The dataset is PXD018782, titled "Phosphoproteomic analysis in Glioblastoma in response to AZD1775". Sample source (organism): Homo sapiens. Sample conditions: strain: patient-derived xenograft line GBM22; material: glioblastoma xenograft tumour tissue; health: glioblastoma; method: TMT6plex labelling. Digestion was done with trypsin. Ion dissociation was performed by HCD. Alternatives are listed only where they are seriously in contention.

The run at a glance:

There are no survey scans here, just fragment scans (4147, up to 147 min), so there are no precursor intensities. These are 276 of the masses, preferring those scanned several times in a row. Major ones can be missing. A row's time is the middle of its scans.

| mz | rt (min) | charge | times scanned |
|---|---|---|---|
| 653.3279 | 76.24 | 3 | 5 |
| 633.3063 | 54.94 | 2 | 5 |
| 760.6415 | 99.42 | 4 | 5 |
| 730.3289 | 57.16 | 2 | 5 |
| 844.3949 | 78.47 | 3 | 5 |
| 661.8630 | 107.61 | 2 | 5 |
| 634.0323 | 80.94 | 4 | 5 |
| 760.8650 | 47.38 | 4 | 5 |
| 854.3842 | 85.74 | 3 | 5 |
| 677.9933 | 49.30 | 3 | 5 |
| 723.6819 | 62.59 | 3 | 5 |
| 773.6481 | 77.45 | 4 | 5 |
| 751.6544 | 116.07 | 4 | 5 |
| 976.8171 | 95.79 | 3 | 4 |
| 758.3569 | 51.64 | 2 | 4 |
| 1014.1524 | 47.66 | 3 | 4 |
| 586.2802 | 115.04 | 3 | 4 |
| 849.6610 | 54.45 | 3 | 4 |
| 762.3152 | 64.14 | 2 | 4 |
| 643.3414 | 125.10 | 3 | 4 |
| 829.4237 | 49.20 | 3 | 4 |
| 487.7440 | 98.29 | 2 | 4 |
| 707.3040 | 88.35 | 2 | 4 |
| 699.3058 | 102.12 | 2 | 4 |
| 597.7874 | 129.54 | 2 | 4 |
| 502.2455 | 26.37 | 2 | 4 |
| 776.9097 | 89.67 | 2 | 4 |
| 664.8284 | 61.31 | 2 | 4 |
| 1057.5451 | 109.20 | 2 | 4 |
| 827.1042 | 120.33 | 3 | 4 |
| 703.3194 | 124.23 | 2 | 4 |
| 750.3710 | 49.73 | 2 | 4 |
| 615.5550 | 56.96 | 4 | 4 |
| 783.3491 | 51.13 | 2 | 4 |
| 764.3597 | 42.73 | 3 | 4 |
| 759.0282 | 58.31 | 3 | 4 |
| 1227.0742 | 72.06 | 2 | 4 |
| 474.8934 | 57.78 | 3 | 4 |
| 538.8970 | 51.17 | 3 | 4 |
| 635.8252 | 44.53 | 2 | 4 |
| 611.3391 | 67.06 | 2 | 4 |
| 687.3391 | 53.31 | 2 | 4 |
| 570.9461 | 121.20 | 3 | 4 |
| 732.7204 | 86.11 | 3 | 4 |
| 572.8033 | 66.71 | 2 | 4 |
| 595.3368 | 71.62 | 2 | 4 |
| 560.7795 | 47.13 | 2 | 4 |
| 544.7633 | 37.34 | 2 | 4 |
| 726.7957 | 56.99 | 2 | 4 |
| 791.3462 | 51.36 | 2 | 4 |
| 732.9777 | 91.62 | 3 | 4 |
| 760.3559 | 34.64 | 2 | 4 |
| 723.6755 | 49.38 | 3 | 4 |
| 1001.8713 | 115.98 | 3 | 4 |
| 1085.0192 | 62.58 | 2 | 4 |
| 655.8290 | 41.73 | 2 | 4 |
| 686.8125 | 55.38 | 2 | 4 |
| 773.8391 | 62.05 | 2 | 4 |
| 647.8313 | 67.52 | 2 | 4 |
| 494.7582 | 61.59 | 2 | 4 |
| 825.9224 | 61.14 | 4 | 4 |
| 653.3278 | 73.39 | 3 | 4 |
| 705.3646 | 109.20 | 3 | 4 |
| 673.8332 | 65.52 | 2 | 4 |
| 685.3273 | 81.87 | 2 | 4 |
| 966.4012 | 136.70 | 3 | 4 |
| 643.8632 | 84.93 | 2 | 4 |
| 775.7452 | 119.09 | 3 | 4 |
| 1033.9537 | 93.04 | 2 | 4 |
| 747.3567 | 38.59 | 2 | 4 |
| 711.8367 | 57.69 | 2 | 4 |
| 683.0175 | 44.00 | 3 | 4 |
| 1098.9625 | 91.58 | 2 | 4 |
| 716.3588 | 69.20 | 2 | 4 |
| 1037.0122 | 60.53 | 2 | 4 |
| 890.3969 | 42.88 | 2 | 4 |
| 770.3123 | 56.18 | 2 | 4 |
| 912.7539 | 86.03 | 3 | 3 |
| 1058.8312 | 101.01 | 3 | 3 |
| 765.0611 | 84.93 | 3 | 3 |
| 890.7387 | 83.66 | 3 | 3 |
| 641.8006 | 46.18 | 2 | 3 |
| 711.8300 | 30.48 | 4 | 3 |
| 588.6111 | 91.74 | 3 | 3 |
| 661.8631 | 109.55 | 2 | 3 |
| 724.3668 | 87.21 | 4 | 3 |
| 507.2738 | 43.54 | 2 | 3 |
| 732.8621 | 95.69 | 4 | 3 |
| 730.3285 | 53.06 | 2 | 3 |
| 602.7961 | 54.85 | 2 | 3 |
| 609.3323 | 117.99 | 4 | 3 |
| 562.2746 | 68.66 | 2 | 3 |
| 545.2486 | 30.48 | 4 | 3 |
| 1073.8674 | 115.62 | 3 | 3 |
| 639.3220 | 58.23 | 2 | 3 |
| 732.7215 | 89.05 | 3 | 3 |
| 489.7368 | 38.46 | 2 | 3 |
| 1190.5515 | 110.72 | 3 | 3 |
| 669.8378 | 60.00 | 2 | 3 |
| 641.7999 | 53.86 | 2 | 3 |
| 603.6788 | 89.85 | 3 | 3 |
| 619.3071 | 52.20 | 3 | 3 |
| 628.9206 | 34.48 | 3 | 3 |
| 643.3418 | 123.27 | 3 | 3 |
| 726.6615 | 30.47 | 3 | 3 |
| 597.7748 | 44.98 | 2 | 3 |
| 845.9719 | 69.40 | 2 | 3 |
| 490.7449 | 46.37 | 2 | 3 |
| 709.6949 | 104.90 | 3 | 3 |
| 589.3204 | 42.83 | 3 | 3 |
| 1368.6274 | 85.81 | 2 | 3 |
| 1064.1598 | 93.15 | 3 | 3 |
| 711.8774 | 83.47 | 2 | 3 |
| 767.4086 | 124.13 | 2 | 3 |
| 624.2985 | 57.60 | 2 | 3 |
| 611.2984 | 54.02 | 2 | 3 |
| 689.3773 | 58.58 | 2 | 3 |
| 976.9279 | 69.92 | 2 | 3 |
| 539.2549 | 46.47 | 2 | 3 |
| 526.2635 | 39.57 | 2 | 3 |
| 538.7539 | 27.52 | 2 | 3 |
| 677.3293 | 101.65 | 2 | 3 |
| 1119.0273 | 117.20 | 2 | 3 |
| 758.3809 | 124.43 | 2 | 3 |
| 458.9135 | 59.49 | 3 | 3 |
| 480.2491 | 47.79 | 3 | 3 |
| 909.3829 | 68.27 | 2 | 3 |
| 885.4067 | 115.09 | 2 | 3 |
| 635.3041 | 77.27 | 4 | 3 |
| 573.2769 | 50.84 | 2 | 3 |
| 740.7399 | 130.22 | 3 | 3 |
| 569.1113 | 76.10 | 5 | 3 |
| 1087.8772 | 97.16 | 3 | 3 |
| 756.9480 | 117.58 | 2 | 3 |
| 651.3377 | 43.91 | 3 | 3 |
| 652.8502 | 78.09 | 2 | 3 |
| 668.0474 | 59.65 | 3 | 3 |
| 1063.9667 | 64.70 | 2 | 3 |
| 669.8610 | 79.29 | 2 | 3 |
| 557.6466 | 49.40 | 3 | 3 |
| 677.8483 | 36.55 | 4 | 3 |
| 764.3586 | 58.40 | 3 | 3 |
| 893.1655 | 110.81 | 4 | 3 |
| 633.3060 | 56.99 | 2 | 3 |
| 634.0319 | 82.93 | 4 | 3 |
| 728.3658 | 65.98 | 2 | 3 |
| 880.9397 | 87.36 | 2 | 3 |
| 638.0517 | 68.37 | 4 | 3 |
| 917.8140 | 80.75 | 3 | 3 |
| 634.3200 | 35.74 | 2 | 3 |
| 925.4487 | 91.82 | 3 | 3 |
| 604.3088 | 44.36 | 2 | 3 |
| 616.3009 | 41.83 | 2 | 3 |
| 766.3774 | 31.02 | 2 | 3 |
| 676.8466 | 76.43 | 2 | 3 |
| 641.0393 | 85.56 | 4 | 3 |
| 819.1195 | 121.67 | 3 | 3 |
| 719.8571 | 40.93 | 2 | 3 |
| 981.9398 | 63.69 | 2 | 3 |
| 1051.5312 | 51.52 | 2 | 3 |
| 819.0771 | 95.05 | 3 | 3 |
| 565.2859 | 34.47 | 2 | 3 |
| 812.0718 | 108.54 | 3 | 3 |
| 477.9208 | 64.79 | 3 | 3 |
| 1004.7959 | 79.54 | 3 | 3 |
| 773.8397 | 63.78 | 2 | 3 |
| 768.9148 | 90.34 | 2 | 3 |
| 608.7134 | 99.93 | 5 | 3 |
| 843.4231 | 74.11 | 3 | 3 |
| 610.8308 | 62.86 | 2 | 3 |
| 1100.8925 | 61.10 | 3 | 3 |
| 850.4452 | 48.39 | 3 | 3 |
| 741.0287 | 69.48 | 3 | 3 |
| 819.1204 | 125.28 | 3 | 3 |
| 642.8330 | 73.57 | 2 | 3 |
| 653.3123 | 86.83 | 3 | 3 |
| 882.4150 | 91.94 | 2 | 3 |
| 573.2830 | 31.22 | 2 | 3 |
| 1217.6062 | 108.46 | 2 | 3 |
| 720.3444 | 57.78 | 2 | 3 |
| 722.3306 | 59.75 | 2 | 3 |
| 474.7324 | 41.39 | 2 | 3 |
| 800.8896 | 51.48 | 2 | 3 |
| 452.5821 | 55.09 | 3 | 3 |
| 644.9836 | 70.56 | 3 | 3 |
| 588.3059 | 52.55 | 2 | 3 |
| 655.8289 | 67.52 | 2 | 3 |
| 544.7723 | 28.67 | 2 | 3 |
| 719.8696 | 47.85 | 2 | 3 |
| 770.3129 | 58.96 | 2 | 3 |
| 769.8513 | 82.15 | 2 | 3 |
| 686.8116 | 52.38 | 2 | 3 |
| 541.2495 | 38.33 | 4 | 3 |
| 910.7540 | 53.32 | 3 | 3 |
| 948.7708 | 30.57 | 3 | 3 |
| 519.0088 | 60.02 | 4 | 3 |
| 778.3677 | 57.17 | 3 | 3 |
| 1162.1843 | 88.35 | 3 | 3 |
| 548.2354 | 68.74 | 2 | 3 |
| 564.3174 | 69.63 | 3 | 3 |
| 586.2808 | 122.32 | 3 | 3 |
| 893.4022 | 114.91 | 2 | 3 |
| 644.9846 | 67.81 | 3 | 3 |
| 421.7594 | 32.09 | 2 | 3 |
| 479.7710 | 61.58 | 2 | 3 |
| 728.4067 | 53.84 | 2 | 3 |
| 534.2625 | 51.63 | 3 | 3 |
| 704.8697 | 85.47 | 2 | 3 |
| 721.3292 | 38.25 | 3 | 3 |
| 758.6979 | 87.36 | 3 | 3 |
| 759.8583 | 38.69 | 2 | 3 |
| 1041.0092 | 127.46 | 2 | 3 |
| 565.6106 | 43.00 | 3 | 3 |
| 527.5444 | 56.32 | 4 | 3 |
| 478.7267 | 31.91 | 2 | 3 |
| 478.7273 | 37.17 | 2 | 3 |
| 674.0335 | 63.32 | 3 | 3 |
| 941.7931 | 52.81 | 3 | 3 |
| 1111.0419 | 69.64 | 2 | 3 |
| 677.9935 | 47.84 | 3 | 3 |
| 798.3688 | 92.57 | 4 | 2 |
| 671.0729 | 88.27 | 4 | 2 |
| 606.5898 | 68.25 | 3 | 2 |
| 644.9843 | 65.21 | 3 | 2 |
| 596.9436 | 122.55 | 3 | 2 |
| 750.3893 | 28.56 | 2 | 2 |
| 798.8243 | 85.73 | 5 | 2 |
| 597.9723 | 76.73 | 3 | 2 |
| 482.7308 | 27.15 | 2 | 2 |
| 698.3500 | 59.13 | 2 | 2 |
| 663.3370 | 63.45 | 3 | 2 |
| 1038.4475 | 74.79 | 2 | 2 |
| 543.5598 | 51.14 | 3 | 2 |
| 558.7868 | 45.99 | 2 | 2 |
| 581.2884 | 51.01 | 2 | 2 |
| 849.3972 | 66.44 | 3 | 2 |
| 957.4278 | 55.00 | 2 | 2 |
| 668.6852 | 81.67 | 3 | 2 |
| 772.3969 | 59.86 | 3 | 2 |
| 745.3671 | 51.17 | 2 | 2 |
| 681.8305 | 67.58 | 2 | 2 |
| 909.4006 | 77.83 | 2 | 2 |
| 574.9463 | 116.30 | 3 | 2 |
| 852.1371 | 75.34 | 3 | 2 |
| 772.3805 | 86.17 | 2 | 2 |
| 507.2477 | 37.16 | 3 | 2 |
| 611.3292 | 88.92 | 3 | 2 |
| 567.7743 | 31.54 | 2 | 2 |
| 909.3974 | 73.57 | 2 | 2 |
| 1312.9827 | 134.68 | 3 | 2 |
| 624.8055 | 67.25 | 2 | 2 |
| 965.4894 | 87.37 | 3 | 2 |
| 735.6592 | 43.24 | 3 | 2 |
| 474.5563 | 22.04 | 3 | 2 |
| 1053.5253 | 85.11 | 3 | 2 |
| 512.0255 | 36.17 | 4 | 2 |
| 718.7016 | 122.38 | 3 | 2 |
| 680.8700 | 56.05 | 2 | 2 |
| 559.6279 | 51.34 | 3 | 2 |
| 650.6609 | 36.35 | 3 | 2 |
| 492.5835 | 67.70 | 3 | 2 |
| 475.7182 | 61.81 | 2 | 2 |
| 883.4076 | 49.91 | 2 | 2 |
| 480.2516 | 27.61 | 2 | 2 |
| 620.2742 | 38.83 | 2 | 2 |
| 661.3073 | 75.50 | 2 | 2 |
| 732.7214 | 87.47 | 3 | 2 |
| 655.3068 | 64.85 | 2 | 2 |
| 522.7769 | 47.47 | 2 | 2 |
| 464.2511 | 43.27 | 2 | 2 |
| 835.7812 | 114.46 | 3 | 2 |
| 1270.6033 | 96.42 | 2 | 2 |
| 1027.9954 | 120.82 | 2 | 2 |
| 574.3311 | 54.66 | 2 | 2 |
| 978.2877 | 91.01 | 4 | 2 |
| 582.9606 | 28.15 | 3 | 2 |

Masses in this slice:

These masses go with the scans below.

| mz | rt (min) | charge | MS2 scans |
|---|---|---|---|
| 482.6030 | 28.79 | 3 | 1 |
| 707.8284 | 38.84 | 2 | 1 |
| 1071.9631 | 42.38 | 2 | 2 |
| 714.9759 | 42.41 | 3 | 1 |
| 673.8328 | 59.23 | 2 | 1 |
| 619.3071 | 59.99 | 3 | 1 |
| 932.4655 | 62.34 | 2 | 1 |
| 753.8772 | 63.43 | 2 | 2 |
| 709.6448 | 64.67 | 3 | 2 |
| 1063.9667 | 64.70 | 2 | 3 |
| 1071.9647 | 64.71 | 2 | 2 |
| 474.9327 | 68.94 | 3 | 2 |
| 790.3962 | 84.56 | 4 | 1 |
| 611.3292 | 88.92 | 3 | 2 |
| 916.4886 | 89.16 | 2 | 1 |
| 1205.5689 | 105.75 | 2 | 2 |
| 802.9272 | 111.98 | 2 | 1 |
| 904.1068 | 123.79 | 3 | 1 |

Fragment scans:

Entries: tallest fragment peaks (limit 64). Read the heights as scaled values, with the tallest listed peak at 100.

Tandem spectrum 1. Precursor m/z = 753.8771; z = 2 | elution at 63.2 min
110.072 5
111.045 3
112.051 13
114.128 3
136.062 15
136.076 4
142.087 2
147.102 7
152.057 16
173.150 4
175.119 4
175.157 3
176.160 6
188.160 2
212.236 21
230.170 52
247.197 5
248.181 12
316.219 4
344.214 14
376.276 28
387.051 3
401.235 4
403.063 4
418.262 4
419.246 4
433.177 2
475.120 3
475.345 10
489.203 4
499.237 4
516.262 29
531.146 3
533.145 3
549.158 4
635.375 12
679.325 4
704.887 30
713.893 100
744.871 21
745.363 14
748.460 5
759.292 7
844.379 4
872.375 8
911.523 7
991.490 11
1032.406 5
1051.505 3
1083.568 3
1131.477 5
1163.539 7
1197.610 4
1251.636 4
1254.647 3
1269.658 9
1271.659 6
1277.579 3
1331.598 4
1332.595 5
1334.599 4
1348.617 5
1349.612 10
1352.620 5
Fragment annotation: 376.276 y(1) +K(+229.16), 475.345 y(2) +V, 635.375 y(3) +C(+57.02), 748.460 y(4) +L, 991.490 y(5) +Y(+79.97), 1163.539 y(7) +GD, 344.214 b(1) +(+229.16)-N, 401.235 b(2) +G, 516.262 b(3) +D, 759.292 b(4) +Y(+79.97), 872.375 b(5) +L, 1032.406 b(6) +C(+57.02), 1131.477 b(7) +V, 499.237 b(3)-NH3, 316.219 a(1), 844.379 a(5), 704.887 parent-H3PO4(2+), 744.871 parent-H2O(2+), 745.363 parent-NH3(2+), 136.076 imm(Y), 230.170 cleaved tag
Peptide candidates:
  (+229.16)-NGDY(+79.97)LC(+57.02)VK(+229.16): secure, 99%

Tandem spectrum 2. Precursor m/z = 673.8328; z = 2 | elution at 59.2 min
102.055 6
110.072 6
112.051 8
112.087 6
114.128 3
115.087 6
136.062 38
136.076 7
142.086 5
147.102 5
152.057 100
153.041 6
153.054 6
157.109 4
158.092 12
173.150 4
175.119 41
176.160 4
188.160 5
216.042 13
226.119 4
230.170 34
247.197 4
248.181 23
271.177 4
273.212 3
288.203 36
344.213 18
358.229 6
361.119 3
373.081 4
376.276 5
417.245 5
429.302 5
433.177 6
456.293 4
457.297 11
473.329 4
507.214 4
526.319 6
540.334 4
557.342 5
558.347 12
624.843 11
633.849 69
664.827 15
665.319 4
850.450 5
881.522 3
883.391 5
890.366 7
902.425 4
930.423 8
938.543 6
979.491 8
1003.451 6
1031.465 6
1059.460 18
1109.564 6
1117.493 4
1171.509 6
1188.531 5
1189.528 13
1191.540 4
Fragment annotation: 175.119 y(1) +R, 288.203 y(2) +L, 417.245 y(3) +E, 890.366 y(6) +TY(+79.97)E, 1003.451 y(7) +I, 344.213 b(1) +(+229.16)-N, 457.297 b(2) +I, 558.347 b(3) +T, 930.423 b(5) +Y(+79.97)E, 1059.460 b(6) +E, 157.109 y(1)-H2O, 158.092 y(1)-NH3, 271.177 y(2)-NH3, 540.334 b(3)-H2O, 429.302 a(2), 902.425 a(5), 1031.465 a(6), 624.843 parent-H3PO4(2+), 664.827 parent-H2O(2+), 665.319 parent-NH3(2+), 102.055 imm(E), 112.087 imm(R-NH3), 136.076 imm(Y), 216.042 imm(Y(ph)), 230.170 cleaved tag
Peptide candidates:
  (+229.16)-NITY(+79.97)EELR: secure, 99%

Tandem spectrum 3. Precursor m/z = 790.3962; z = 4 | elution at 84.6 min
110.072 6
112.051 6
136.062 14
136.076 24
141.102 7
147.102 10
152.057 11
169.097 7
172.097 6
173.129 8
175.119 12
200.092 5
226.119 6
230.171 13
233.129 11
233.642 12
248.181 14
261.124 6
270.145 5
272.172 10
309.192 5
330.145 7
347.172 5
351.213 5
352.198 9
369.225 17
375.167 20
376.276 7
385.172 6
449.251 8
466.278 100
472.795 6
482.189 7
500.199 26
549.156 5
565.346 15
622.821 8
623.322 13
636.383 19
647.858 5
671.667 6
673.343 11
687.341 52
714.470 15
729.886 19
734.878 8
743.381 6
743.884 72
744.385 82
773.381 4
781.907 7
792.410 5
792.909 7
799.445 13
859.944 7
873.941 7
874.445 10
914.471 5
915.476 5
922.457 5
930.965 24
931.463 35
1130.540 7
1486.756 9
Fragment annotation: 175.119 y(1) +R, 272.172 y(2) +P, 369.225 y(3) +P, 466.278 y(4) +P, 233.642 y(4)(2+), 565.346 y(5) +V, 636.383 y(6) +A, 799.445 y(7) +Y, 914.471 y(8) +D, 1130.540 y(10) +TD, 472.795 b(4)(2+), 622.821 b(6)(2+) +GY(+79.97), 687.341 b(7)(2+) +E, 1486.756 b(8) +L, 743.884 b(8)(2+), 792.410 b(9)(2+) +P, 873.941 b(10)(2+) +Y, 930.965 b(11)(2+) +N, 351.213 y(3)-H2O, 352.198 y(3)-NH3, 449.251 y(4)-NH3, 734.878 b(8)-H2O(2+), 922.457 b(11)-NH3(2+), 141.102 int PA-CO, 169.097 int PA, 233.129 int PY-CO, 261.124 int PY, 270.145 int PAT, 375.167 int PYN, 385.172 int PATD, 500.199 int PATDD, 136.076 imm(Y), 230.171 cleaved tag, 744.385 b(8)(2+) 13C, 792.909 b(9)(2+) 13C, 874.445 b(10)(2+) 13C, 915.476 y(8) 13C, 931.463 b(11)(2+) 13C
Peptide candidates:
  (+229.16)-VK(+229.16)EEGY(+79.97)ELPYNPATDDYAVPPPR: secure, 99%

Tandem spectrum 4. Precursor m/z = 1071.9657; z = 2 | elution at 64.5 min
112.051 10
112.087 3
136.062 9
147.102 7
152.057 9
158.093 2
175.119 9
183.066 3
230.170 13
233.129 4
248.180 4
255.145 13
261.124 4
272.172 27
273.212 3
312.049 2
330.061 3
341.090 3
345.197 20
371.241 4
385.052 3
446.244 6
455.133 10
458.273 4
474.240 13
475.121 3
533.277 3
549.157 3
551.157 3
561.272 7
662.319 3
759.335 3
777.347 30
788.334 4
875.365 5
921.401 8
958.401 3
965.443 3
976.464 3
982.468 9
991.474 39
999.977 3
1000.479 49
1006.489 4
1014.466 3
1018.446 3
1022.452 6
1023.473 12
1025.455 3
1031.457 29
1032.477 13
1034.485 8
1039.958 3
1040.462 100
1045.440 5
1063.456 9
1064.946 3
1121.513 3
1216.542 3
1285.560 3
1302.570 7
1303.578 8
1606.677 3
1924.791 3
Fragment annotation: 175.119 y(1) +R, 272.172 y(2) +P, 371.241 y(3) +V, 458.273 y(4) +S, 788.334 y(6) +SY(+79.97), 875.365 y(7) +S, 345.197 b(1) +(+229.16)-D, 474.240 b(2) +E, 561.272 b(3) +S, 662.319 b(4) +T, 777.347 b(5) +D, 921.401 b(7) +SG, 1034.485 b(8) +L, 1121.513 b(9) +S, 158.093 y(1)-NH3, 255.145 y(2)-NH3, 958.401 y(8)-CH4SO, 1045.440 y(9)-CH4SO, 1302.570 y(12)-CH4SO, 759.335 b(5)-H2O, 446.244 a(2), 533.277 a(3), 1006.489 a(8), 1039.958 parent-CH4SO(2+), 112.087 imm(R-NH3), 230.170 cleaved tag, 1303.578 y(12)-CH4SO 13C
Peptide candidates:
  (+229.16)-DESTDSGLSM(+15.99)SSY(+79.97)SVPR: probable, 95%

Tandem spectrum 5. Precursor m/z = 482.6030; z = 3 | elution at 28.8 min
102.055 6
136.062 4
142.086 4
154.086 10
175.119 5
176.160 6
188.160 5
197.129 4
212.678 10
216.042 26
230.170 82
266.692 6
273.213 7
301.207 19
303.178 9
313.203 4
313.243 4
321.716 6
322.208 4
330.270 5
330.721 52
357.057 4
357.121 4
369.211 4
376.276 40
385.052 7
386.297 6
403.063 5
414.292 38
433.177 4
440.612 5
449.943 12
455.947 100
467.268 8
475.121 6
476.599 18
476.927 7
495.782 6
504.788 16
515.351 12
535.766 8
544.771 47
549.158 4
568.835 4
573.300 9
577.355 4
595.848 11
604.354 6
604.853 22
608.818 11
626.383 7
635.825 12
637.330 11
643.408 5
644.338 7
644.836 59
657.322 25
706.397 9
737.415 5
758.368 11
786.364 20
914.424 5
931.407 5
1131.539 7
Fragment annotation: 376.276 y(1) +K(+229.16), 266.692 y(2)(2+) +R, 330.721 y(3)(2+) +Q, 573.300 y(6)(2+) +LY(+79.97)E, 301.207 b(1) +(+229.16)-A, 414.292 b(2) +L, 657.322 b(3) +Y(+79.97), 786.364 b(4) +E, 914.424 b(5) +Q, 535.766 b(6)(2+) +R, 515.351 y(2)-NH3, 643.408 y(3)-NH3, 322.208 y(3)-NH3(2+), 273.213 a(1), 386.297 a(2), 758.368 a(4), 449.943 parent-H3PO4(3+), 476.599 parent-H2O(3+), 476.927 parent-NH3(3+), 102.055 imm(E), 216.042 imm(Y(ph)), 230.170 cleaved tag
Peptide candidates:
  (+229.16)-ALY(+79.97)EQRK(+229.16): secure, 99%

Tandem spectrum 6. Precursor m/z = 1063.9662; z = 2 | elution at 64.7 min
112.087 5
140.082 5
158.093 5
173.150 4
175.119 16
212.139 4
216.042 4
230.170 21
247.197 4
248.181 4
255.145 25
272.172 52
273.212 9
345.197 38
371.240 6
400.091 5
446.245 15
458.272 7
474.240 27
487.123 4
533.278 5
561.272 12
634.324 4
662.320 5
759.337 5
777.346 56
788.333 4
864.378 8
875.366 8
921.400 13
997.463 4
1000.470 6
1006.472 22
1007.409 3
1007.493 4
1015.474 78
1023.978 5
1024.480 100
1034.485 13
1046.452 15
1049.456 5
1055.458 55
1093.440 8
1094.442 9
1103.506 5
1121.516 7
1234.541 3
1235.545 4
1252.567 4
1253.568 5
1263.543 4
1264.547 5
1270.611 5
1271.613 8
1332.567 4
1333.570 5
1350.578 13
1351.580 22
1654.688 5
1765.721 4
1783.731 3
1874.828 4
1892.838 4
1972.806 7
Relative to scan 4, the neutral mass is about 16.00 Da lighter. Shared peaks include that scan's b(8), b(9), y(1), y(2), y(3), y(4), y(6) and y(7).
Fragment annotation: 175.119 y(1) +R, 272.172 y(2) +P, 371.240 y(3) +V, 458.272 y(4) +S, 788.333 y(6) +SY(+79.97), 875.366 y(7) +S, 1093.440 y(9) +SM, 1263.543 y(11) +GL, 1350.578 y(12) +S, 345.197 b(1) +(+229.16)-D, 474.240 b(2) +E, 561.272 b(3) +S, 662.320 b(4) +T, 777.346 b(5) +D, 864.378 b(6) +S, 921.400 b(7) +G, 1034.485 b(8) +L, 1121.516 b(9) +S, 1252.567 b(10) +M, 158.093 y(1)-NH3, 255.145 y(2)-NH3, 1332.567 y(12)-H2O, 759.337 b(5)-H2O, 1103.506 b(9)-H2O, 1234.541 b(10)-H2O, 446.245 a(2), 533.278 a(3), 634.324 a(4), 1055.458 parent-NH3(2+), 112.087 imm(R-NH3), 216.042 imm(Y(ph)), 230.170 cleaved tag, 1094.442 y(9) 13C, 1235.545 b(10)-H2O 13C, 1253.568 b(10) 13C, 1264.547 y(11) 13C, 1333.570 y(12)-H2O 13C, 1351.580 y(12) 13C
Peptide candidates:
  (+229.16)-DESTDSGLSMSSY(+79.97)SVPR: secure, 99%

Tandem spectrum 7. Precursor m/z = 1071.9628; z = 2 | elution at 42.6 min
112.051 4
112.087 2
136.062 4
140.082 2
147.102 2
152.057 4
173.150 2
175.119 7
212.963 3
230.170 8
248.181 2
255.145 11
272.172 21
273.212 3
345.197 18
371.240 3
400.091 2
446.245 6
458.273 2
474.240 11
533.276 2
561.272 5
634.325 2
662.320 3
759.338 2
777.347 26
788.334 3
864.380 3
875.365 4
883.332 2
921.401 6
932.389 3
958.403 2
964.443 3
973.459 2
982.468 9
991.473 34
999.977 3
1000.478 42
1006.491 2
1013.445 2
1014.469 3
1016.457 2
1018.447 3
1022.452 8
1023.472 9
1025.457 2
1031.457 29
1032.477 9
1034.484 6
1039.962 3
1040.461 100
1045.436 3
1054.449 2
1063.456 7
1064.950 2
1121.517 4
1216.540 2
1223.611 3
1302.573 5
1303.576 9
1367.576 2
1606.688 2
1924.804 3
The same precursor as scan 4, but 22 min earlier. Recurring here: that scan's b(8), b(9), y(1), y(2), y(3), y(4), y(6) and y(7).
Fragment annotation: 175.119 y(1) +R, 272.172 y(2) +P, 371.240 y(3) +V, 458.273 y(4) +S, 788.334 y(6) +SY(+79.97), 875.365 y(7) +S, 345.197 b(1) +(+229.16)-D, 474.240 b(2) +E, 561.272 b(3) +S, 662.320 b(4) +T, 777.347 b(5) +D, 864.380 b(6) +S, 921.401 b(7) +G, 1034.484 b(8) +L, 1121.517 b(9) +S, 255.145 y(2)-NH3, 958.403 y(8)-CH4SO, 1045.436 y(9)-CH4SO, 1302.573 y(12)-CH4SO, 759.338 b(5)-H2O, 446.245 a(2), 533.276 a(3), 634.325 a(4), 1006.491 a(8), 1039.962 parent-CH4SO(2+), 1063.456 parent-NH3(2+), 112.087 imm(R-NH3), 230.170 cleaved tag
Peptide candidates:
  (+229.16)-DESTDSGLSM(+15.99)SSY(+79.97)SVPR: probable, 90%
  (+229.16)-DESTDSGLSM(+15.99)SS(+79.97)YSVPR: outside chance, 5%

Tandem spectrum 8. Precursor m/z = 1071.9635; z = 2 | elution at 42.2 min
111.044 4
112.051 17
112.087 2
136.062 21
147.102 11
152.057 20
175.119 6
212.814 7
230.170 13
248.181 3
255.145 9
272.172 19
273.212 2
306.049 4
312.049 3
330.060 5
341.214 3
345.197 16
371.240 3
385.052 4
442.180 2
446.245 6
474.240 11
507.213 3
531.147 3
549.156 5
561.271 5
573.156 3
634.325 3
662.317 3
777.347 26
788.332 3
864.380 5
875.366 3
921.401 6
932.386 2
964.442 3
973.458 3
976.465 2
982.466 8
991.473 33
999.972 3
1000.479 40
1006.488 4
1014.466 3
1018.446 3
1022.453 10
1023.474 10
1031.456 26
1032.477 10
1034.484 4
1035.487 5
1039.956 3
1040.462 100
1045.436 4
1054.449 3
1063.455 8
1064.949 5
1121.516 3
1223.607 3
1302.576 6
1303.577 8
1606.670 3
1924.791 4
The same precursor as scan 7 and at about the same time. Shared peaks include scan 7's b(7), b(8), b(9), y(1), y(2), y(3), y(6) and y(7).
Fragment annotation: 175.119 y(1) +R, 272.172 y(2) +P, 371.240 y(3) +V, 788.332 y(6) +SY(+79.97)S, 875.366 y(7) +S, 345.197 b(1) +(+229.16)-D, 474.240 b(2) +E, 561.271 b(3) +S, 662.317 b(4) +T, 777.347 b(5) +D, 864.380 b(6) +S, 921.401 b(7) +G, 1034.484 b(8) +L, 1121.516 b(9) +S, 255.145 y(2)-NH3, 1045.436 y(9)-CH4SO, 1302.576 y(12)-CH4SO, 446.245 a(2), 634.325 a(4), 1006.488 a(8), 1039.956 parent-CH4SO(2+), 1063.455 parent-NH3(2+), 112.087 imm(R-NH3), 230.170 cleaved tag, 1035.487 b(8) 13C, 1303.577 y(12)-CH4SO 13C
Peptide candidates:
  (+229.16)-DESTDSGLSM(+15.99)SSY(+79.97)SVPR: probable, 85%
  (+229.16)-DESTDSGLSM(+15.99)SSYS(+79.97)VPR: outside chance, 5%
  (+229.16)-DESTDSGLSM(+15.99)SS(+79.97)YSVPR: outside chance, 5%

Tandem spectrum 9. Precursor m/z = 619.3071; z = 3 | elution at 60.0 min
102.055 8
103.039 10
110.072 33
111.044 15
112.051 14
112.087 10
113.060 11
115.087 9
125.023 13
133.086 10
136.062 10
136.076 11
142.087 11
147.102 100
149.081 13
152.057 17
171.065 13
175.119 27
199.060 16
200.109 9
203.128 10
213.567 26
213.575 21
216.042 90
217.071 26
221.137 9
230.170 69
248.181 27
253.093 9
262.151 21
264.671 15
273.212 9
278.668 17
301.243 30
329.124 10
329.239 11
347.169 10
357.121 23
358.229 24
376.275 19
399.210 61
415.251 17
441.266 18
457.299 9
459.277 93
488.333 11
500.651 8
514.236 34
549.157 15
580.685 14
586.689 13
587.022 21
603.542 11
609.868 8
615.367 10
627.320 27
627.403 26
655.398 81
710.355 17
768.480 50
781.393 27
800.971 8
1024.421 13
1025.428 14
Fragment annotation: 175.119 y(1) +R, 262.151 y(2) +S, 399.210 y(3) +H, 200.109 y(3)(2+), 514.236 y(4) +D, 627.320 y(5) +L, 358.229 b(1) +(+229.16)-Q, 459.277 b(2) +T, 655.398 b(4) +PV, 768.480 b(5) +L, 710.355 y(6)-CH4SO, 781.393 y(7)-CH4SO, 1024.421 y(8)-CH4SO, 441.266 b(2)-H2O, 627.403 a(4), 110.072 imm(H), 112.087 imm(R-NH3), 136.076 imm(Y), 216.042 imm(Y(ph)), 230.170 cleaved tag, 1025.428 y(8)-CH4SO 13C
Peptide candidates:
  (+229.16)-QTPVLY(+79.97)AM(+15.99)LDHSR: secure, 99%

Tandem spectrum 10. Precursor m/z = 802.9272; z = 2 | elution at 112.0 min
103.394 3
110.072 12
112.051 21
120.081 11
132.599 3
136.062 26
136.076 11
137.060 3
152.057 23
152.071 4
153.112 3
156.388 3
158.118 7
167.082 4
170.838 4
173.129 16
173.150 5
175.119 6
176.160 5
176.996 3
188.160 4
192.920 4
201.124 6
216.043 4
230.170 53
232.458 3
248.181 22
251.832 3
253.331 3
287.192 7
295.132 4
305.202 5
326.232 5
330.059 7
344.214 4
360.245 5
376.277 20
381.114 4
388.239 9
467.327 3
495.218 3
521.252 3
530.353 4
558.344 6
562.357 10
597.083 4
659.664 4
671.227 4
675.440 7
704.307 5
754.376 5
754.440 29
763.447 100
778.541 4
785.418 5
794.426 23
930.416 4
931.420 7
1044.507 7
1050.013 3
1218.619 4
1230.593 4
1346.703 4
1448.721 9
Fragment annotation: 376.277 y(1) +K(+229.16), 562.357 y(2) +W, 675.440 y(3) +L, 287.192 b(1) +(+229.16)-G, 388.239 b(2) +T, 558.344 b(4) +GL, 930.416 b(6) +Y(+79.97)E, 360.245 a(2), 530.353 a(4), 136.076 imm(Y), 216.043 imm(Y(ph)), 230.170 cleaved tag
Peptide candidates:
  (+229.16)-GTGLY(+79.97)ELWK(+229.16): secure, 99%

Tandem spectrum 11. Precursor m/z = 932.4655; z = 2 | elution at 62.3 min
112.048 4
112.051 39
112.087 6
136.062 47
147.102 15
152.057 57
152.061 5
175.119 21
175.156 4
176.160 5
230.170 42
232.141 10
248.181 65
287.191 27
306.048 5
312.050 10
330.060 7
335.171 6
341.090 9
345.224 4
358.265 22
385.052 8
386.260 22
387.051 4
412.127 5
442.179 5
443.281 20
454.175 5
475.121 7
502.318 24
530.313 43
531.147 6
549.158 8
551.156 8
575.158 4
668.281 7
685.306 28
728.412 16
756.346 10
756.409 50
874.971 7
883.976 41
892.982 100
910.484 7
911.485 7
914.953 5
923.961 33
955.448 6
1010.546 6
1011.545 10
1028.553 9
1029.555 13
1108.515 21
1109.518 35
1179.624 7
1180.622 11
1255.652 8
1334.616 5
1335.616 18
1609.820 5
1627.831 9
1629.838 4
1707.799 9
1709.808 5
Fragment annotation: 175.119 y(1) +R, 232.141 y(2) +G, 345.224 y(3) +L, 685.306 y(5) +PY(+79.97), 756.346 y(6) +A, 1108.515 y(10), 1334.616 y(12) +PE, 287.191 b(1) +(+229.16)-G, 386.260 b(2) +V, 443.281 b(3) +G, 530.313 b(4) +S, 756.409 b(6) +PE, 910.484 b(8) +PG, 1179.624 b(11) +PTA, 668.281 y(5)-NH3, 358.265 a(2), 502.318 a(4), 728.412 a(6), 412.127 int APY(+79.97), 454.175 int PY(+79.97)L, 112.087 imm(R-NH3), 230.170 cleaved tag, 911.485 b(8) 13C
Peptide candidates:
  (+229.16)-GVGSPEPGPTAPY(+79.97)LGR: secure, 99%

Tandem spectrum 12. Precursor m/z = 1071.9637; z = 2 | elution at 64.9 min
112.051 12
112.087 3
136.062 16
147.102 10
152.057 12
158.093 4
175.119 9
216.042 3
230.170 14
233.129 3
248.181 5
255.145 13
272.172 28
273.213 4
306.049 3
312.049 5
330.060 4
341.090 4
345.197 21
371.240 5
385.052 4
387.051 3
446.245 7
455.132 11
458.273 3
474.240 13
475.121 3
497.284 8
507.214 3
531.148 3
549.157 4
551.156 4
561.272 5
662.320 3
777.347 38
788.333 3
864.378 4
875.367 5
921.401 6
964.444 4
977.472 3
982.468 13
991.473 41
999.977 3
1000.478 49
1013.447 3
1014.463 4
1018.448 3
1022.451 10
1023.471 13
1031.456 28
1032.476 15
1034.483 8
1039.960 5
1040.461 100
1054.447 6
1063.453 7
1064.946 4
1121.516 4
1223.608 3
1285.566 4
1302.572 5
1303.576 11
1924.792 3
The same precursor as scan 8, but 23 min later. The peaks in common include that scan's b(7), b(8), b(9), y(1), y(2), y(3), y(6) and y(7).
Fragment annotation: 175.119 y(1) +R, 272.172 y(2) +P, 371.240 y(3) +V, 458.273 y(4) +S, 788.333 y(6) +SY(+79.97), 875.367 y(7) +S, 345.197 b(1) +(+229.16)-D, 474.240 b(2) +E, 561.272 b(3) +S, 662.320 b(4) +T, 777.347 b(5) +D, 864.378 b(6) +S, 921.401 b(7) +G, 1034.483 b(8) +L, 1121.516 b(9) +S, 158.093 y(1)-NH3, 255.145 y(2)-NH3, 1302.572 y(12)-CH4SO, 446.245 a(2), 1039.960 parent-CH4SO(2+), 1063.453 parent-NH3(2+), 112.087 imm(R-NH3), 216.042 imm(Y(ph)), 230.170 cleaved tag
Peptide candidates:
  (+229.16)-DESTDSGLSM(+15.99)SSY(+79.97)SVPR: probable, 85%
  (+229.16)-DESTDSGLSM(+15.99)SS(+79.97)YSVPR: outside chance, 10%

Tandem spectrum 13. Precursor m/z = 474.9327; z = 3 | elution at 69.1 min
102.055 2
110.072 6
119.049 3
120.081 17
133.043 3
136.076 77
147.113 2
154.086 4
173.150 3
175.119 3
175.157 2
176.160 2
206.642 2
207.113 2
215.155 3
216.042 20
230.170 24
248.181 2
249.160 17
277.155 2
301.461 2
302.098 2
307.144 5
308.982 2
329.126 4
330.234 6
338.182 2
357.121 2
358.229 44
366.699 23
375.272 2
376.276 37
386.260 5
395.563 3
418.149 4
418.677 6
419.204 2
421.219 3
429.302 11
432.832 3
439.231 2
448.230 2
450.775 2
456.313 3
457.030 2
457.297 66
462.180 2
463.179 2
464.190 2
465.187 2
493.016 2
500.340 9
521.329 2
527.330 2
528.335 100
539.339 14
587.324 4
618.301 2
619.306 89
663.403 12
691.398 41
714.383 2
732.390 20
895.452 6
Fragment annotation: 376.276 y(1) +K(+229.16), 619.306 y(2) +Y(+79.97), 732.390 y(3) +I, 366.699 y(3)(2+), 895.452 y(4) +Y, 448.230 y(4)(2+), 358.229 b(1) +(+229.16)-Q, 457.297 b(2) +V, 528.335 b(3) +A, 691.398 b(4) +Y, 714.383 y(3)-H2O, 330.234 a(1), 429.302 a(2), 500.340 a(3), 663.403 a(4), 249.160 int YI-CO, 277.155 int YI, 329.126 int IY(+79.97)-CO, 357.121 int IY(+79.97), 136.076 imm(Y), 216.042 imm(Y(ph)), 230.170 cleaved tag
Peptide candidates:
  (+229.16)-QVAYIY(+79.97)K(+229.16): secure, 99%

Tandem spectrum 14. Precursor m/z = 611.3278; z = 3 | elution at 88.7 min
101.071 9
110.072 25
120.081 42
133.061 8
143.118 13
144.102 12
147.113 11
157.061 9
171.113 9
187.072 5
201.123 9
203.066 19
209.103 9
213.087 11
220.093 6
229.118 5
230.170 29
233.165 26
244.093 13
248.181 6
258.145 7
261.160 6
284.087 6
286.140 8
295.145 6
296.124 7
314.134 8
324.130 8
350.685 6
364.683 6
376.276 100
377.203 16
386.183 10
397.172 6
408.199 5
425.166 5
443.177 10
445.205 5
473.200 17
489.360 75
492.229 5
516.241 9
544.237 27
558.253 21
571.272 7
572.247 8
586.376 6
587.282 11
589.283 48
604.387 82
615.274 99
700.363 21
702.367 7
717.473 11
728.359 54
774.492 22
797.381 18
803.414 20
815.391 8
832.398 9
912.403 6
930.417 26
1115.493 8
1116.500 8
Fragment annotation: 376.276 y(1) +K(+229.16), 489.360 y(2) +I, 604.387 y(3) +D, 717.473 y(4) +L, 774.492 y(5) +G, 473.200 b(1) +(+229.16)-Y(+79.97), 544.237 b(2) +A, 615.274 b(3) +A, 728.359 b(4) +L, 815.391 b(5) +S, 930.417 b(6) +D, 1115.493 b(8) +QG, 586.376 y(3)-H2O, 797.381 b(5)-H2O, 912.403 b(6)-H2O, 445.205 a(1), 516.241 a(2), 587.282 a(3), 700.363 a(4), 143.118 int GL-CO, 171.113 int GL, 201.123 int LS, 203.066 int SD, 229.118 int LD, 244.093 int DQ, 286.140 int GLD, 101.071 imm(Q), 230.170 cleaved tag, 1116.500 b(8) 13C
Peptide candidates:
  (+229.16)-Y(+79.97)AALSDQGLDIK(+229.16): secure, 99%

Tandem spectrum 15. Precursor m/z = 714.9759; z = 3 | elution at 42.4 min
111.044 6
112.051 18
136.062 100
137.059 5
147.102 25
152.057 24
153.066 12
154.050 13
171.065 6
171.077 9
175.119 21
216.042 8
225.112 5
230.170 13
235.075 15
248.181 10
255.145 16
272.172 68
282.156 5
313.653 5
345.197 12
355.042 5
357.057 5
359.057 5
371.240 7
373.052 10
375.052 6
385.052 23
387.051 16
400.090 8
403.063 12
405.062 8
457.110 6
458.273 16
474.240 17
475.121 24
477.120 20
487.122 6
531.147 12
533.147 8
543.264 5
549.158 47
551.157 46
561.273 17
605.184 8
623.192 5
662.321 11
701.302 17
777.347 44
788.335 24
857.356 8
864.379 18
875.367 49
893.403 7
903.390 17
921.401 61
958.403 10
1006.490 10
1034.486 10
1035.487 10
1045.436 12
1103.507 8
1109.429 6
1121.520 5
The same neutral mass as scan 7, at another charge and at about the same time. The peaks in common include scan 7's b(8), b(9), y(1), y(2), y(3), y(4), y(6) and y(7).
Fragment annotation: 175.119 y(1) +R, 272.172 y(2) +P, 371.240 y(3) +V, 458.273 y(4) +S, 701.302 y(5) +Y(+79.97), 788.335 y(6) +S, 875.367 y(7) +S, 1109.429 y(9) +SM(+15.99), 345.197 b(1) +(+229.16)-D, 474.240 b(2) +E, 561.273 b(3) +S, 662.321 b(4) +T, 777.347 b(5) +D, 864.379 b(6) +S, 921.401 b(7) +G, 1034.486 b(8) +L, 1121.520 b(9) +S, 255.145 y(2)-NH3, 857.356 y(7)-H2O, 958.403 y(8)-CH4SO, 1045.436 y(9)-CH4SO, 543.264 b(3)-H2O, 903.390 b(7)-H2O, 1103.507 b(9)-H2O, 893.403 a(7), 1006.490 a(8), 235.075 int SM(+15.99), 216.042 imm(Y(ph)), 230.170 cleaved tag, 1035.487 b(8) 13C
Peptide candidates:
  (+229.16)-DESTDSGLSM(+15.99)SSY(+79.97)SVPR: secure, 99%

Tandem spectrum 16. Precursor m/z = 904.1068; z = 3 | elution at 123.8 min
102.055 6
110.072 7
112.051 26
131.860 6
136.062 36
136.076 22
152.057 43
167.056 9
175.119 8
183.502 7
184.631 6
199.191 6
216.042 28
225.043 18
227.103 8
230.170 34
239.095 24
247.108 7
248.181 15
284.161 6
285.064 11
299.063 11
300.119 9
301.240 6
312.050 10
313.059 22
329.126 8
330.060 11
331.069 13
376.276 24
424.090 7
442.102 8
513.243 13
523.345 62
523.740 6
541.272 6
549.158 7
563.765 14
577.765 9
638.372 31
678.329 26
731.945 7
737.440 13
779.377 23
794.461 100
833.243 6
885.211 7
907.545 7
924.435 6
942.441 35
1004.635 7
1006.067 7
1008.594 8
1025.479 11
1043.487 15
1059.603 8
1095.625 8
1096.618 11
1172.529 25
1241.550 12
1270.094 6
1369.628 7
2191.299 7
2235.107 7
Fragment annotation: 376.276 y(1) +K(+229.16), 523.345 y(2) +F, 638.372 y(3) +D, 737.440 y(4) +V, 794.461 y(5) +G, 907.545 y(6) +I, 1008.594 y(7) +T, 1095.625 y(8) +S, 678.329 b(4), 779.377 b(5) +T, 942.441 b(6) +Y, 1043.487 b(7) +T, 1172.529 b(8) +E, 924.435 b(6)-H2O, 1025.479 b(7)-H2O, 1241.550 b(9)-H2O, 313.059 int SY(+79.97)-H2O, 331.069 int SY(+79.97), 102.055 imm(E), 136.076 imm(Y), 216.042 imm(Y(ph)), 230.170 cleaved tag
Peptide candidates:
  (+229.16)-FADDTYTESY(+79.97)ISTIGVDFK(+229.16): favoured, 75%
  (+229.16)-FADDTYTES(+79.97)YISTIGVDFK(+229.16): outside chance, 20%

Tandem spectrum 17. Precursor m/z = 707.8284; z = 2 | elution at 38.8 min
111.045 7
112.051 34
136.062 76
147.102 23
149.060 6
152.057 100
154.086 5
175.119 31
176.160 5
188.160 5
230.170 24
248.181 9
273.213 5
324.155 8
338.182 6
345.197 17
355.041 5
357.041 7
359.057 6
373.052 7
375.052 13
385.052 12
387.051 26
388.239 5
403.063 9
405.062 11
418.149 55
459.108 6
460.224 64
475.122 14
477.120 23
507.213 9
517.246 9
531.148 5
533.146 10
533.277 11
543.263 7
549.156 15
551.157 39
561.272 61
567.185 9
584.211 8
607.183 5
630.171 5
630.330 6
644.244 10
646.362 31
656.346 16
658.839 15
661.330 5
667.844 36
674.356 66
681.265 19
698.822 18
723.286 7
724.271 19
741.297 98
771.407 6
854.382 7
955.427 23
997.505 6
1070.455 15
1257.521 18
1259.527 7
Fragment annotation: 175.119 y(1) +R, 418.149 y(2) +Y(+79.97), 644.244 y(4) +PE, 741.297 y(5) +P, 854.382 y(6) +I, 955.427 y(7) +T, 1070.455 y(8) +D, 345.197 b(1) +(+229.16)-D, 460.224 b(2) +D, 561.272 b(3) +T, 674.356 b(4) +I, 771.407 b(5) +P, 997.505 b(7) +PE, 723.286 y(5)-H2O, 724.271 y(5)-NH3, 543.263 b(3)-H2O, 656.346 b(4)-H2O, 533.277 a(3), 646.362 a(4), 658.839 parent-H3PO4(2+), 698.822 parent-H2O(2+), 324.155 int PPE, 567.185 int PPEY(+79.97), 230.170 cleaved tag
Peptide candidates:
  (+229.16)-DDTIPPEY(+79.97)R: secure, 99%

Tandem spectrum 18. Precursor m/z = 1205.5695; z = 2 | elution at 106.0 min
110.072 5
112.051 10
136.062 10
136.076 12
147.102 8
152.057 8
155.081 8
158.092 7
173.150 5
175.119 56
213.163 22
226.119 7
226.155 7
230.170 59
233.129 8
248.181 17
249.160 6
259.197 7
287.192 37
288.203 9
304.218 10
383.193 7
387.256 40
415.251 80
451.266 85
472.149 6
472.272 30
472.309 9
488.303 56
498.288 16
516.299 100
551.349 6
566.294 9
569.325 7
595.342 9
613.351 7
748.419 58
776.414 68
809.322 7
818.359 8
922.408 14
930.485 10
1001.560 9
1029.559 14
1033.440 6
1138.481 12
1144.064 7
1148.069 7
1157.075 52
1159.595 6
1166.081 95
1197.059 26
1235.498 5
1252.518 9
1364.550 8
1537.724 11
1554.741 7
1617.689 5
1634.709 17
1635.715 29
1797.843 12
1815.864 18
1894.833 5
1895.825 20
Fragment annotation: 175.119 y(1) +R, 288.203 y(2) +L, 451.266 y(3) +Y, 566.294 y(4) +D, 809.322 y(5) +Y(+79.97), 922.408 y(6) +I, 1138.481 y(8) +SE, 1252.518 y(9) +N, 1634.709 y(13), 1894.833 y(15) +PY, 287.192 b(1) +(+229.16)-G, 415.251 b(2) +Q, 516.299 b(3) +T, 613.351 b(4) +P, 776.414 b(5) +Y, 930.485 b(7) +PG, 1029.559 b(8) +V, 158.092 y(1)-NH3, 1033.440 y(7)-H2O, 1235.498 y(9)-NH3, 1364.550 y(10)-NH3, 1617.689 y(13)-NH3, 498.288 b(3)-H2O, 595.342 b(4)-H2O, 259.197 a(1), 387.256 a(2), 488.303 a(3), 748.419 a(5), 1001.560 a(8), 1197.059 parent-NH3(2+), 155.081 int PG, 383.193 int PGVE, 472.149 int IY(+79.97)D, 136.076 imm(Y), 230.170 cleaved tag, 1635.715 y(13) 13C
Peptide candidates:
  (+229.16)-GQTPYPGVENSEIY(+79.97)DYLR: secure, 99%

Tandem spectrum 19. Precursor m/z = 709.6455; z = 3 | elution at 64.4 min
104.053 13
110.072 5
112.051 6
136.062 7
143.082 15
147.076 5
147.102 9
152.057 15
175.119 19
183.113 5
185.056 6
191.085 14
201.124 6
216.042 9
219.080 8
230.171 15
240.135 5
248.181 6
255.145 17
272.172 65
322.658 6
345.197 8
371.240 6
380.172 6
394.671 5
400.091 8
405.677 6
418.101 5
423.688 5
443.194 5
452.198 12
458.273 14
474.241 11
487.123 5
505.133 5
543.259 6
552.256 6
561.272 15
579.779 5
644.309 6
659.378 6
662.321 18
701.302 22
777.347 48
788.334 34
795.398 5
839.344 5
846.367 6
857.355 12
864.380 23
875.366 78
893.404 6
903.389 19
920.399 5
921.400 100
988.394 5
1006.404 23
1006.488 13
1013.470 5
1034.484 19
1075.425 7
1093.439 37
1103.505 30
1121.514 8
The same neutral mass as scan 6, in a different charge state and at about the same time. Shared peaks include scan 6's b(9), y(1), y(2), y(3), y(4), y(6), y(7) and y(9).
Fragment annotation: 175.119 y(1) +R, 272.172 y(2) +P, 371.240 y(3) +V, 458.273 y(4) +S, 701.302 y(5) +Y(+79.97), 788.334 y(6) +S, 394.671 y(6)(2+), 875.366 y(7) +S, 1006.404 y(8) +M, 1093.439 y(9) +S, 345.197 b(1) +(+229.16)-D, 474.241 b(2) +E, 561.272 b(3) +S, 662.321 b(4) +T, 777.347 b(5) +D, 864.380 b(6) +S, 921.400 b(7) +G, 1034.484 b(8) +L, 1121.514 b(9) +S, 255.145 y(2)-NH3, 857.355 y(7)-H2O, 988.394 y(8)-H2O, 1075.425 y(9)-H2O, 543.259 b(3)-H2O, 644.309 b(4)-H2O, 846.367 b(6)-H2O, 903.389 b(7)-H2O, 1103.505 b(9)-H2O, 893.404 a(7), 1006.488 a(8), 183.113 int LS-H2O, 191.085 int SM-CO, 201.124 int LS, 219.080 int SM, 400.091 int SSY(+79.97)-H2O, 418.101 int SSY(+79.97), 505.133 int SSY(+79.97)S, 104.053 imm(M), 216.042 imm(Y(ph)), 230.171 cleaved tag
Peptide candidates:
  (+229.16)-DESTDSGLSMSSY(+79.97)SVPR: secure, 99%

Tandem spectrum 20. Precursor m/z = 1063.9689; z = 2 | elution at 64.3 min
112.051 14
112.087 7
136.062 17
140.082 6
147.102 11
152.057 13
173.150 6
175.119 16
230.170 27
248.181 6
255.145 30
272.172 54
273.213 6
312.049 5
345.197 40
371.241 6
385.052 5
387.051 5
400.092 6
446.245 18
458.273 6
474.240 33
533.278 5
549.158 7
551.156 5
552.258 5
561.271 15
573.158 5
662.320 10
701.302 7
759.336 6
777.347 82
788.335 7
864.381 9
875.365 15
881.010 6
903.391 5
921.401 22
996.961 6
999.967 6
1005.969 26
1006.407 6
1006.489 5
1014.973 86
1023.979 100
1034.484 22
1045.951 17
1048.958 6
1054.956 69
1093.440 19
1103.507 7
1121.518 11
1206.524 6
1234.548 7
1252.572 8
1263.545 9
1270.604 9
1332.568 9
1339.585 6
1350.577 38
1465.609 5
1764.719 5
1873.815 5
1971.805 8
The same precursor as scan 6 and at about the same time. The peaks in common include that scan's y(2), y(3), y(4), y(6), y(7), y(9), y(11) and y(12).
Fragment annotation: 175.119 y(1) +R, 272.172 y(2) +P, 371.241 y(3) +V, 458.273 y(4) +S, 701.302 y(5) +Y(+79.97), 788.335 y(6) +S, 875.365 y(7) +S, 1006.407 y(8) +M, 1093.440 y(9) +S, 1206.524 y(10) +L, 1263.545 y(11) +G, 1350.577 y(12) +S, 1465.609 y(13) +D, 345.197 b(1) +(+229.16)-D, 474.240 b(2) +E, 561.271 b(3) +S, 662.320 b(4) +T, 777.347 b(5) +D, 864.381 b(6) +S, 921.401 b(7) +G, 1034.484 b(8) +L, 1121.518 b(9) +S, 1339.585 b(11) +MS, 255.145 y(2)-NH3, 1332.568 y(12)-H2O, 1764.719 y(16)-H2O, 759.336 b(5)-H2O, 903.391 b(7)-H2O, 1103.507 b(9)-H2O, 1234.548 b(10)-H2O, 446.245 a(2), 533.278 a(3), 1006.489 a(8), 1014.973 parent-H3PO4(2+), 1054.956 parent-H2O(2+), 112.087 imm(R-NH3), 230.170 cleaved tag
Peptide candidates:
  (+229.16)-DESTDSGLSMSSY(+79.97)SVPR: secure, 99%

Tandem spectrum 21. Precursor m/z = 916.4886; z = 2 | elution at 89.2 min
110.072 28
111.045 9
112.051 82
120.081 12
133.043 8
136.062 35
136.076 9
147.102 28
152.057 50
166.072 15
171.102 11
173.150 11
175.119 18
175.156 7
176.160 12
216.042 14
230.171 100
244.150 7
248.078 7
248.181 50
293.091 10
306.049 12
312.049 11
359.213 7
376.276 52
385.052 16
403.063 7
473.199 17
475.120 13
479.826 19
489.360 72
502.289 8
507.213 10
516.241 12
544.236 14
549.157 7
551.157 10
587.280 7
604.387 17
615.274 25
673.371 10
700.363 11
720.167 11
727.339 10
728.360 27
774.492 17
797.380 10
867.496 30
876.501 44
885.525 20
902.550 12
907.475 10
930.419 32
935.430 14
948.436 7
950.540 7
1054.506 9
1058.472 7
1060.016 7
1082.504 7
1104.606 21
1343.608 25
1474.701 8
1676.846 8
The same neutral mass as scan 14, at another charge and at about the same time. The peaks in common include scan 14's b(2), b(3), b(4), b(6), y(1), y(2), y(3) and y(5).
Fragment annotation: 376.276 y(1) +K(+229.16), 489.360 y(2) +I, 604.387 y(3) +D, 774.492 y(5) +GL, 902.550 y(6) +Q, 1104.606 y(8) +SD, 473.199 b(1) +(+229.16)-Y(+79.97), 544.236 b(2) +A, 615.274 b(3) +A, 728.360 b(4) +L, 930.419 b(6) +SD, 1058.472 b(7) +Q, 1343.608 b(10) +GLD, 885.525 y(6)-NH3, 797.380 b(5)-H2O, 516.241 a(2), 587.280 a(3), 700.363 a(4), 867.496 parent-H3PO4(2+), 907.475 parent-H2O(2+), 136.076 imm(Y), 216.042 imm(Y(ph)), 230.171 cleaved tag
Peptide candidates:
  (+229.16)-Y(+79.97)AALSDQGLDIK(+229.16): secure, 99%

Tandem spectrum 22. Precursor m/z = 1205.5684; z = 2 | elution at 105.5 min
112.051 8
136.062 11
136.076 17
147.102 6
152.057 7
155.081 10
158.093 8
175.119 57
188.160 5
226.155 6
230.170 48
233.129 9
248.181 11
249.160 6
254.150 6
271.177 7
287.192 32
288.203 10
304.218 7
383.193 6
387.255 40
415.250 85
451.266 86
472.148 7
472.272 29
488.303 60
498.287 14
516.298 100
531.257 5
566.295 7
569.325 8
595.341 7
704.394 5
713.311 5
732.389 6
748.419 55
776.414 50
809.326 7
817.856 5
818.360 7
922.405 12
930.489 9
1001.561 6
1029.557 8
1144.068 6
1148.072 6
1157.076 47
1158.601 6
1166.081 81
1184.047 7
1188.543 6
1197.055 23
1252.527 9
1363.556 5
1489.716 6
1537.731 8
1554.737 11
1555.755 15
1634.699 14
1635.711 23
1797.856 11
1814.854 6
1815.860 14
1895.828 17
The same precursor as scan 18 and at about the same time. Recurring here: scan 18's y(1), y(2), y(3), y(4), y(5), y(6), y(9) and y(13).
Fragment annotation: 175.119 y(1) +R, 288.203 y(2) +L, 451.266 y(3) +Y, 566.295 y(4) +D, 809.326 y(5) +Y(+79.97), 922.405 y(6) +I, 1252.527 y(9) +NSE, 1634.699 y(13), 817.856 y(13)(2+), 287.192 b(1) +(+229.16)-G, 415.250 b(2) +Q, 516.298 b(3) +T, 776.414 b(5) +PY, 930.489 b(7) +PG, 1029.557 b(8) +V, 1158.601 b(9) +E, 158.093 y(1)-NH3, 271.177 y(2)-NH3, 1363.556 y(10)-H2O, 498.287 b(3)-H2O, 595.341 b(4)-H2O, 387.255 a(2), 488.303 a(3), 748.419 a(5), 1001.561 a(8), 1197.055 parent-NH3(2+), 155.081 int PG, 254.150 int PGV, 383.193 int PGVE, 472.148 int IY(+79.97)D, 136.076 imm(Y), 230.170 cleaved tag, 818.360 y(13)(2+) 13C, 1635.711 y(13) 13C
Peptide candidates:
  (+229.16)-GQTPYPGVENSEIY(+79.97)DYLR: secure, 99%

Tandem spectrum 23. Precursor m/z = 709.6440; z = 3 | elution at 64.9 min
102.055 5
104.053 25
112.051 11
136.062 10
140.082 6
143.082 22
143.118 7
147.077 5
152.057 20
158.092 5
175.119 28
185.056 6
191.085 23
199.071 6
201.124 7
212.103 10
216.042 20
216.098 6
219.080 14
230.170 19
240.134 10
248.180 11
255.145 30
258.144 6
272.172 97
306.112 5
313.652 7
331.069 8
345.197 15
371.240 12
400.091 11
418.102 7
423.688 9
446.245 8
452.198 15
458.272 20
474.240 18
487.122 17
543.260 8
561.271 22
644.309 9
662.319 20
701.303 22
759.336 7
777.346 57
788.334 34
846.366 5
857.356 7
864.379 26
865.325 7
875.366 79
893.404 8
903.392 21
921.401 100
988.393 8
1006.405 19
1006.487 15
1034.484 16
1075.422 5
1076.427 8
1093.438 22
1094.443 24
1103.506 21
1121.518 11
Same precursor as scan 19 and at about the same time. Recurring here: scan 19's y(2), y(3), y(4), y(5), y(6), y(7), y(8) and y(9).
Fragment annotation: 175.119 y(1) +R, 272.172 y(2) +P, 371.240 y(3) +V, 458.272 y(4) +S, 701.303 y(5) +Y(+79.97), 788.334 y(6) +S, 875.366 y(7) +S, 1006.405 y(8) +M, 1093.438 y(9) +S, 345.197 b(1) +(+229.16)-D, 474.240 b(2) +E, 561.271 b(3) +S, 662.319 b(4) +T, 777.346 b(5) +D, 864.379 b(6) +S, 921.401 b(7) +G, 1034.484 b(8) +L, 1121.518 b(9) +S, 158.092 y(1)-NH3, 255.145 y(2)-NH3, 857.356 y(7)-H2O, 988.393 y(8)-H2O, 1075.422 y(9)-H2O, 543.260 b(3)-H2O, 644.309 b(4)-H2O, 759.336 b(5)-H2O, 846.366 b(6)-H2O, 903.392 b(7)-H2O, 1103.506 b(9)-H2O, 446.245 a(2), 893.404 a(7), 1006.487 a(8), 191.085 int SM-CO, 201.124 int LS, 219.080 int SM, 240.134 int SGL-H2O, 258.144 int SGL, 306.112 int SMS, 331.069 int SY(+79.97), 400.091 int SSY(+79.97)-H2O, 418.102 int SSY(+79.97), 102.055 imm(E), 104.053 imm(M), 216.042 imm(Y(ph)), 230.170 cleaved tag, 1094.443 y(9) 13C
Peptide candidates:
  (+229.16)-DESTDSGLSMSSY(+79.97)SVPR: secure, 99%

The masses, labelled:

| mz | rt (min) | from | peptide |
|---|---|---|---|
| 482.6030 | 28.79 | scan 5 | (+229.16)-ALY(+79.97)EQRK(+229.16) |
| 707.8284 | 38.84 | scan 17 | (+229.16)-DDTIPPEY(+79.97)R |
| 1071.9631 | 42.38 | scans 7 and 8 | (+229.16)-DESTDSGLSM(+15.99)SSY(+79.97)SVPR (site uncertain) |
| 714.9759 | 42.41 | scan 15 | (+229.16)-DESTDSGLSM(+15.99)SSY(+79.97)SVPR |
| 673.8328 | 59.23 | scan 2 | (+229.16)-NITY(+79.97)EELR |
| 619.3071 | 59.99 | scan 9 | (+229.16)-QTPVLY(+79.97)AM(+15.99)LDHSR |
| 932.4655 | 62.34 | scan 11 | (+229.16)-GVGSPEPGPTAPY(+79.97)LGR |
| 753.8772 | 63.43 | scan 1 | (+229.16)-NGDY(+79.97)LC(+57.02)VK(+229.16) |
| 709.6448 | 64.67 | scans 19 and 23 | (+229.16)-DESTDSGLSMSSY(+79.97)SVPR |
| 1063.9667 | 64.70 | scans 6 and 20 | (+229.16)-DESTDSGLSMSSY(+79.97)SVPR |
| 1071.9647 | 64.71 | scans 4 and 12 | (+229.16)-DESTDSGLSM(+15.99)SSY(+79.97)SVPR |
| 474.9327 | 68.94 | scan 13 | (+229.16)-QVAYIY(+79.97)K(+229.16) |
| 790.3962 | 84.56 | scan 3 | (+229.16)-VK(+229.16)EEGY(+79.97)ELPYNPATDDYAVPPPR |
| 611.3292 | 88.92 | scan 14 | (+229.16)-Y(+79.97)AALSDQGLDIK(+229.16) |
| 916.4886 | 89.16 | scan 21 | (+229.16)-Y(+79.97)AALSDQGLDIK(+229.16) |
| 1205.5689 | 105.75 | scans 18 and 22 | (+229.16)-GQTPYPGVENSEIY(+79.97)DYLR |
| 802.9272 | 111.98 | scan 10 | (+229.16)-GTGLY(+79.97)ELWK(+229.16) |
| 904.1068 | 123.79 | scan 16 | (+229.16)-FADDTYTESY(+79.97)ISTIGVDFK(+229.16) (site uncertain) |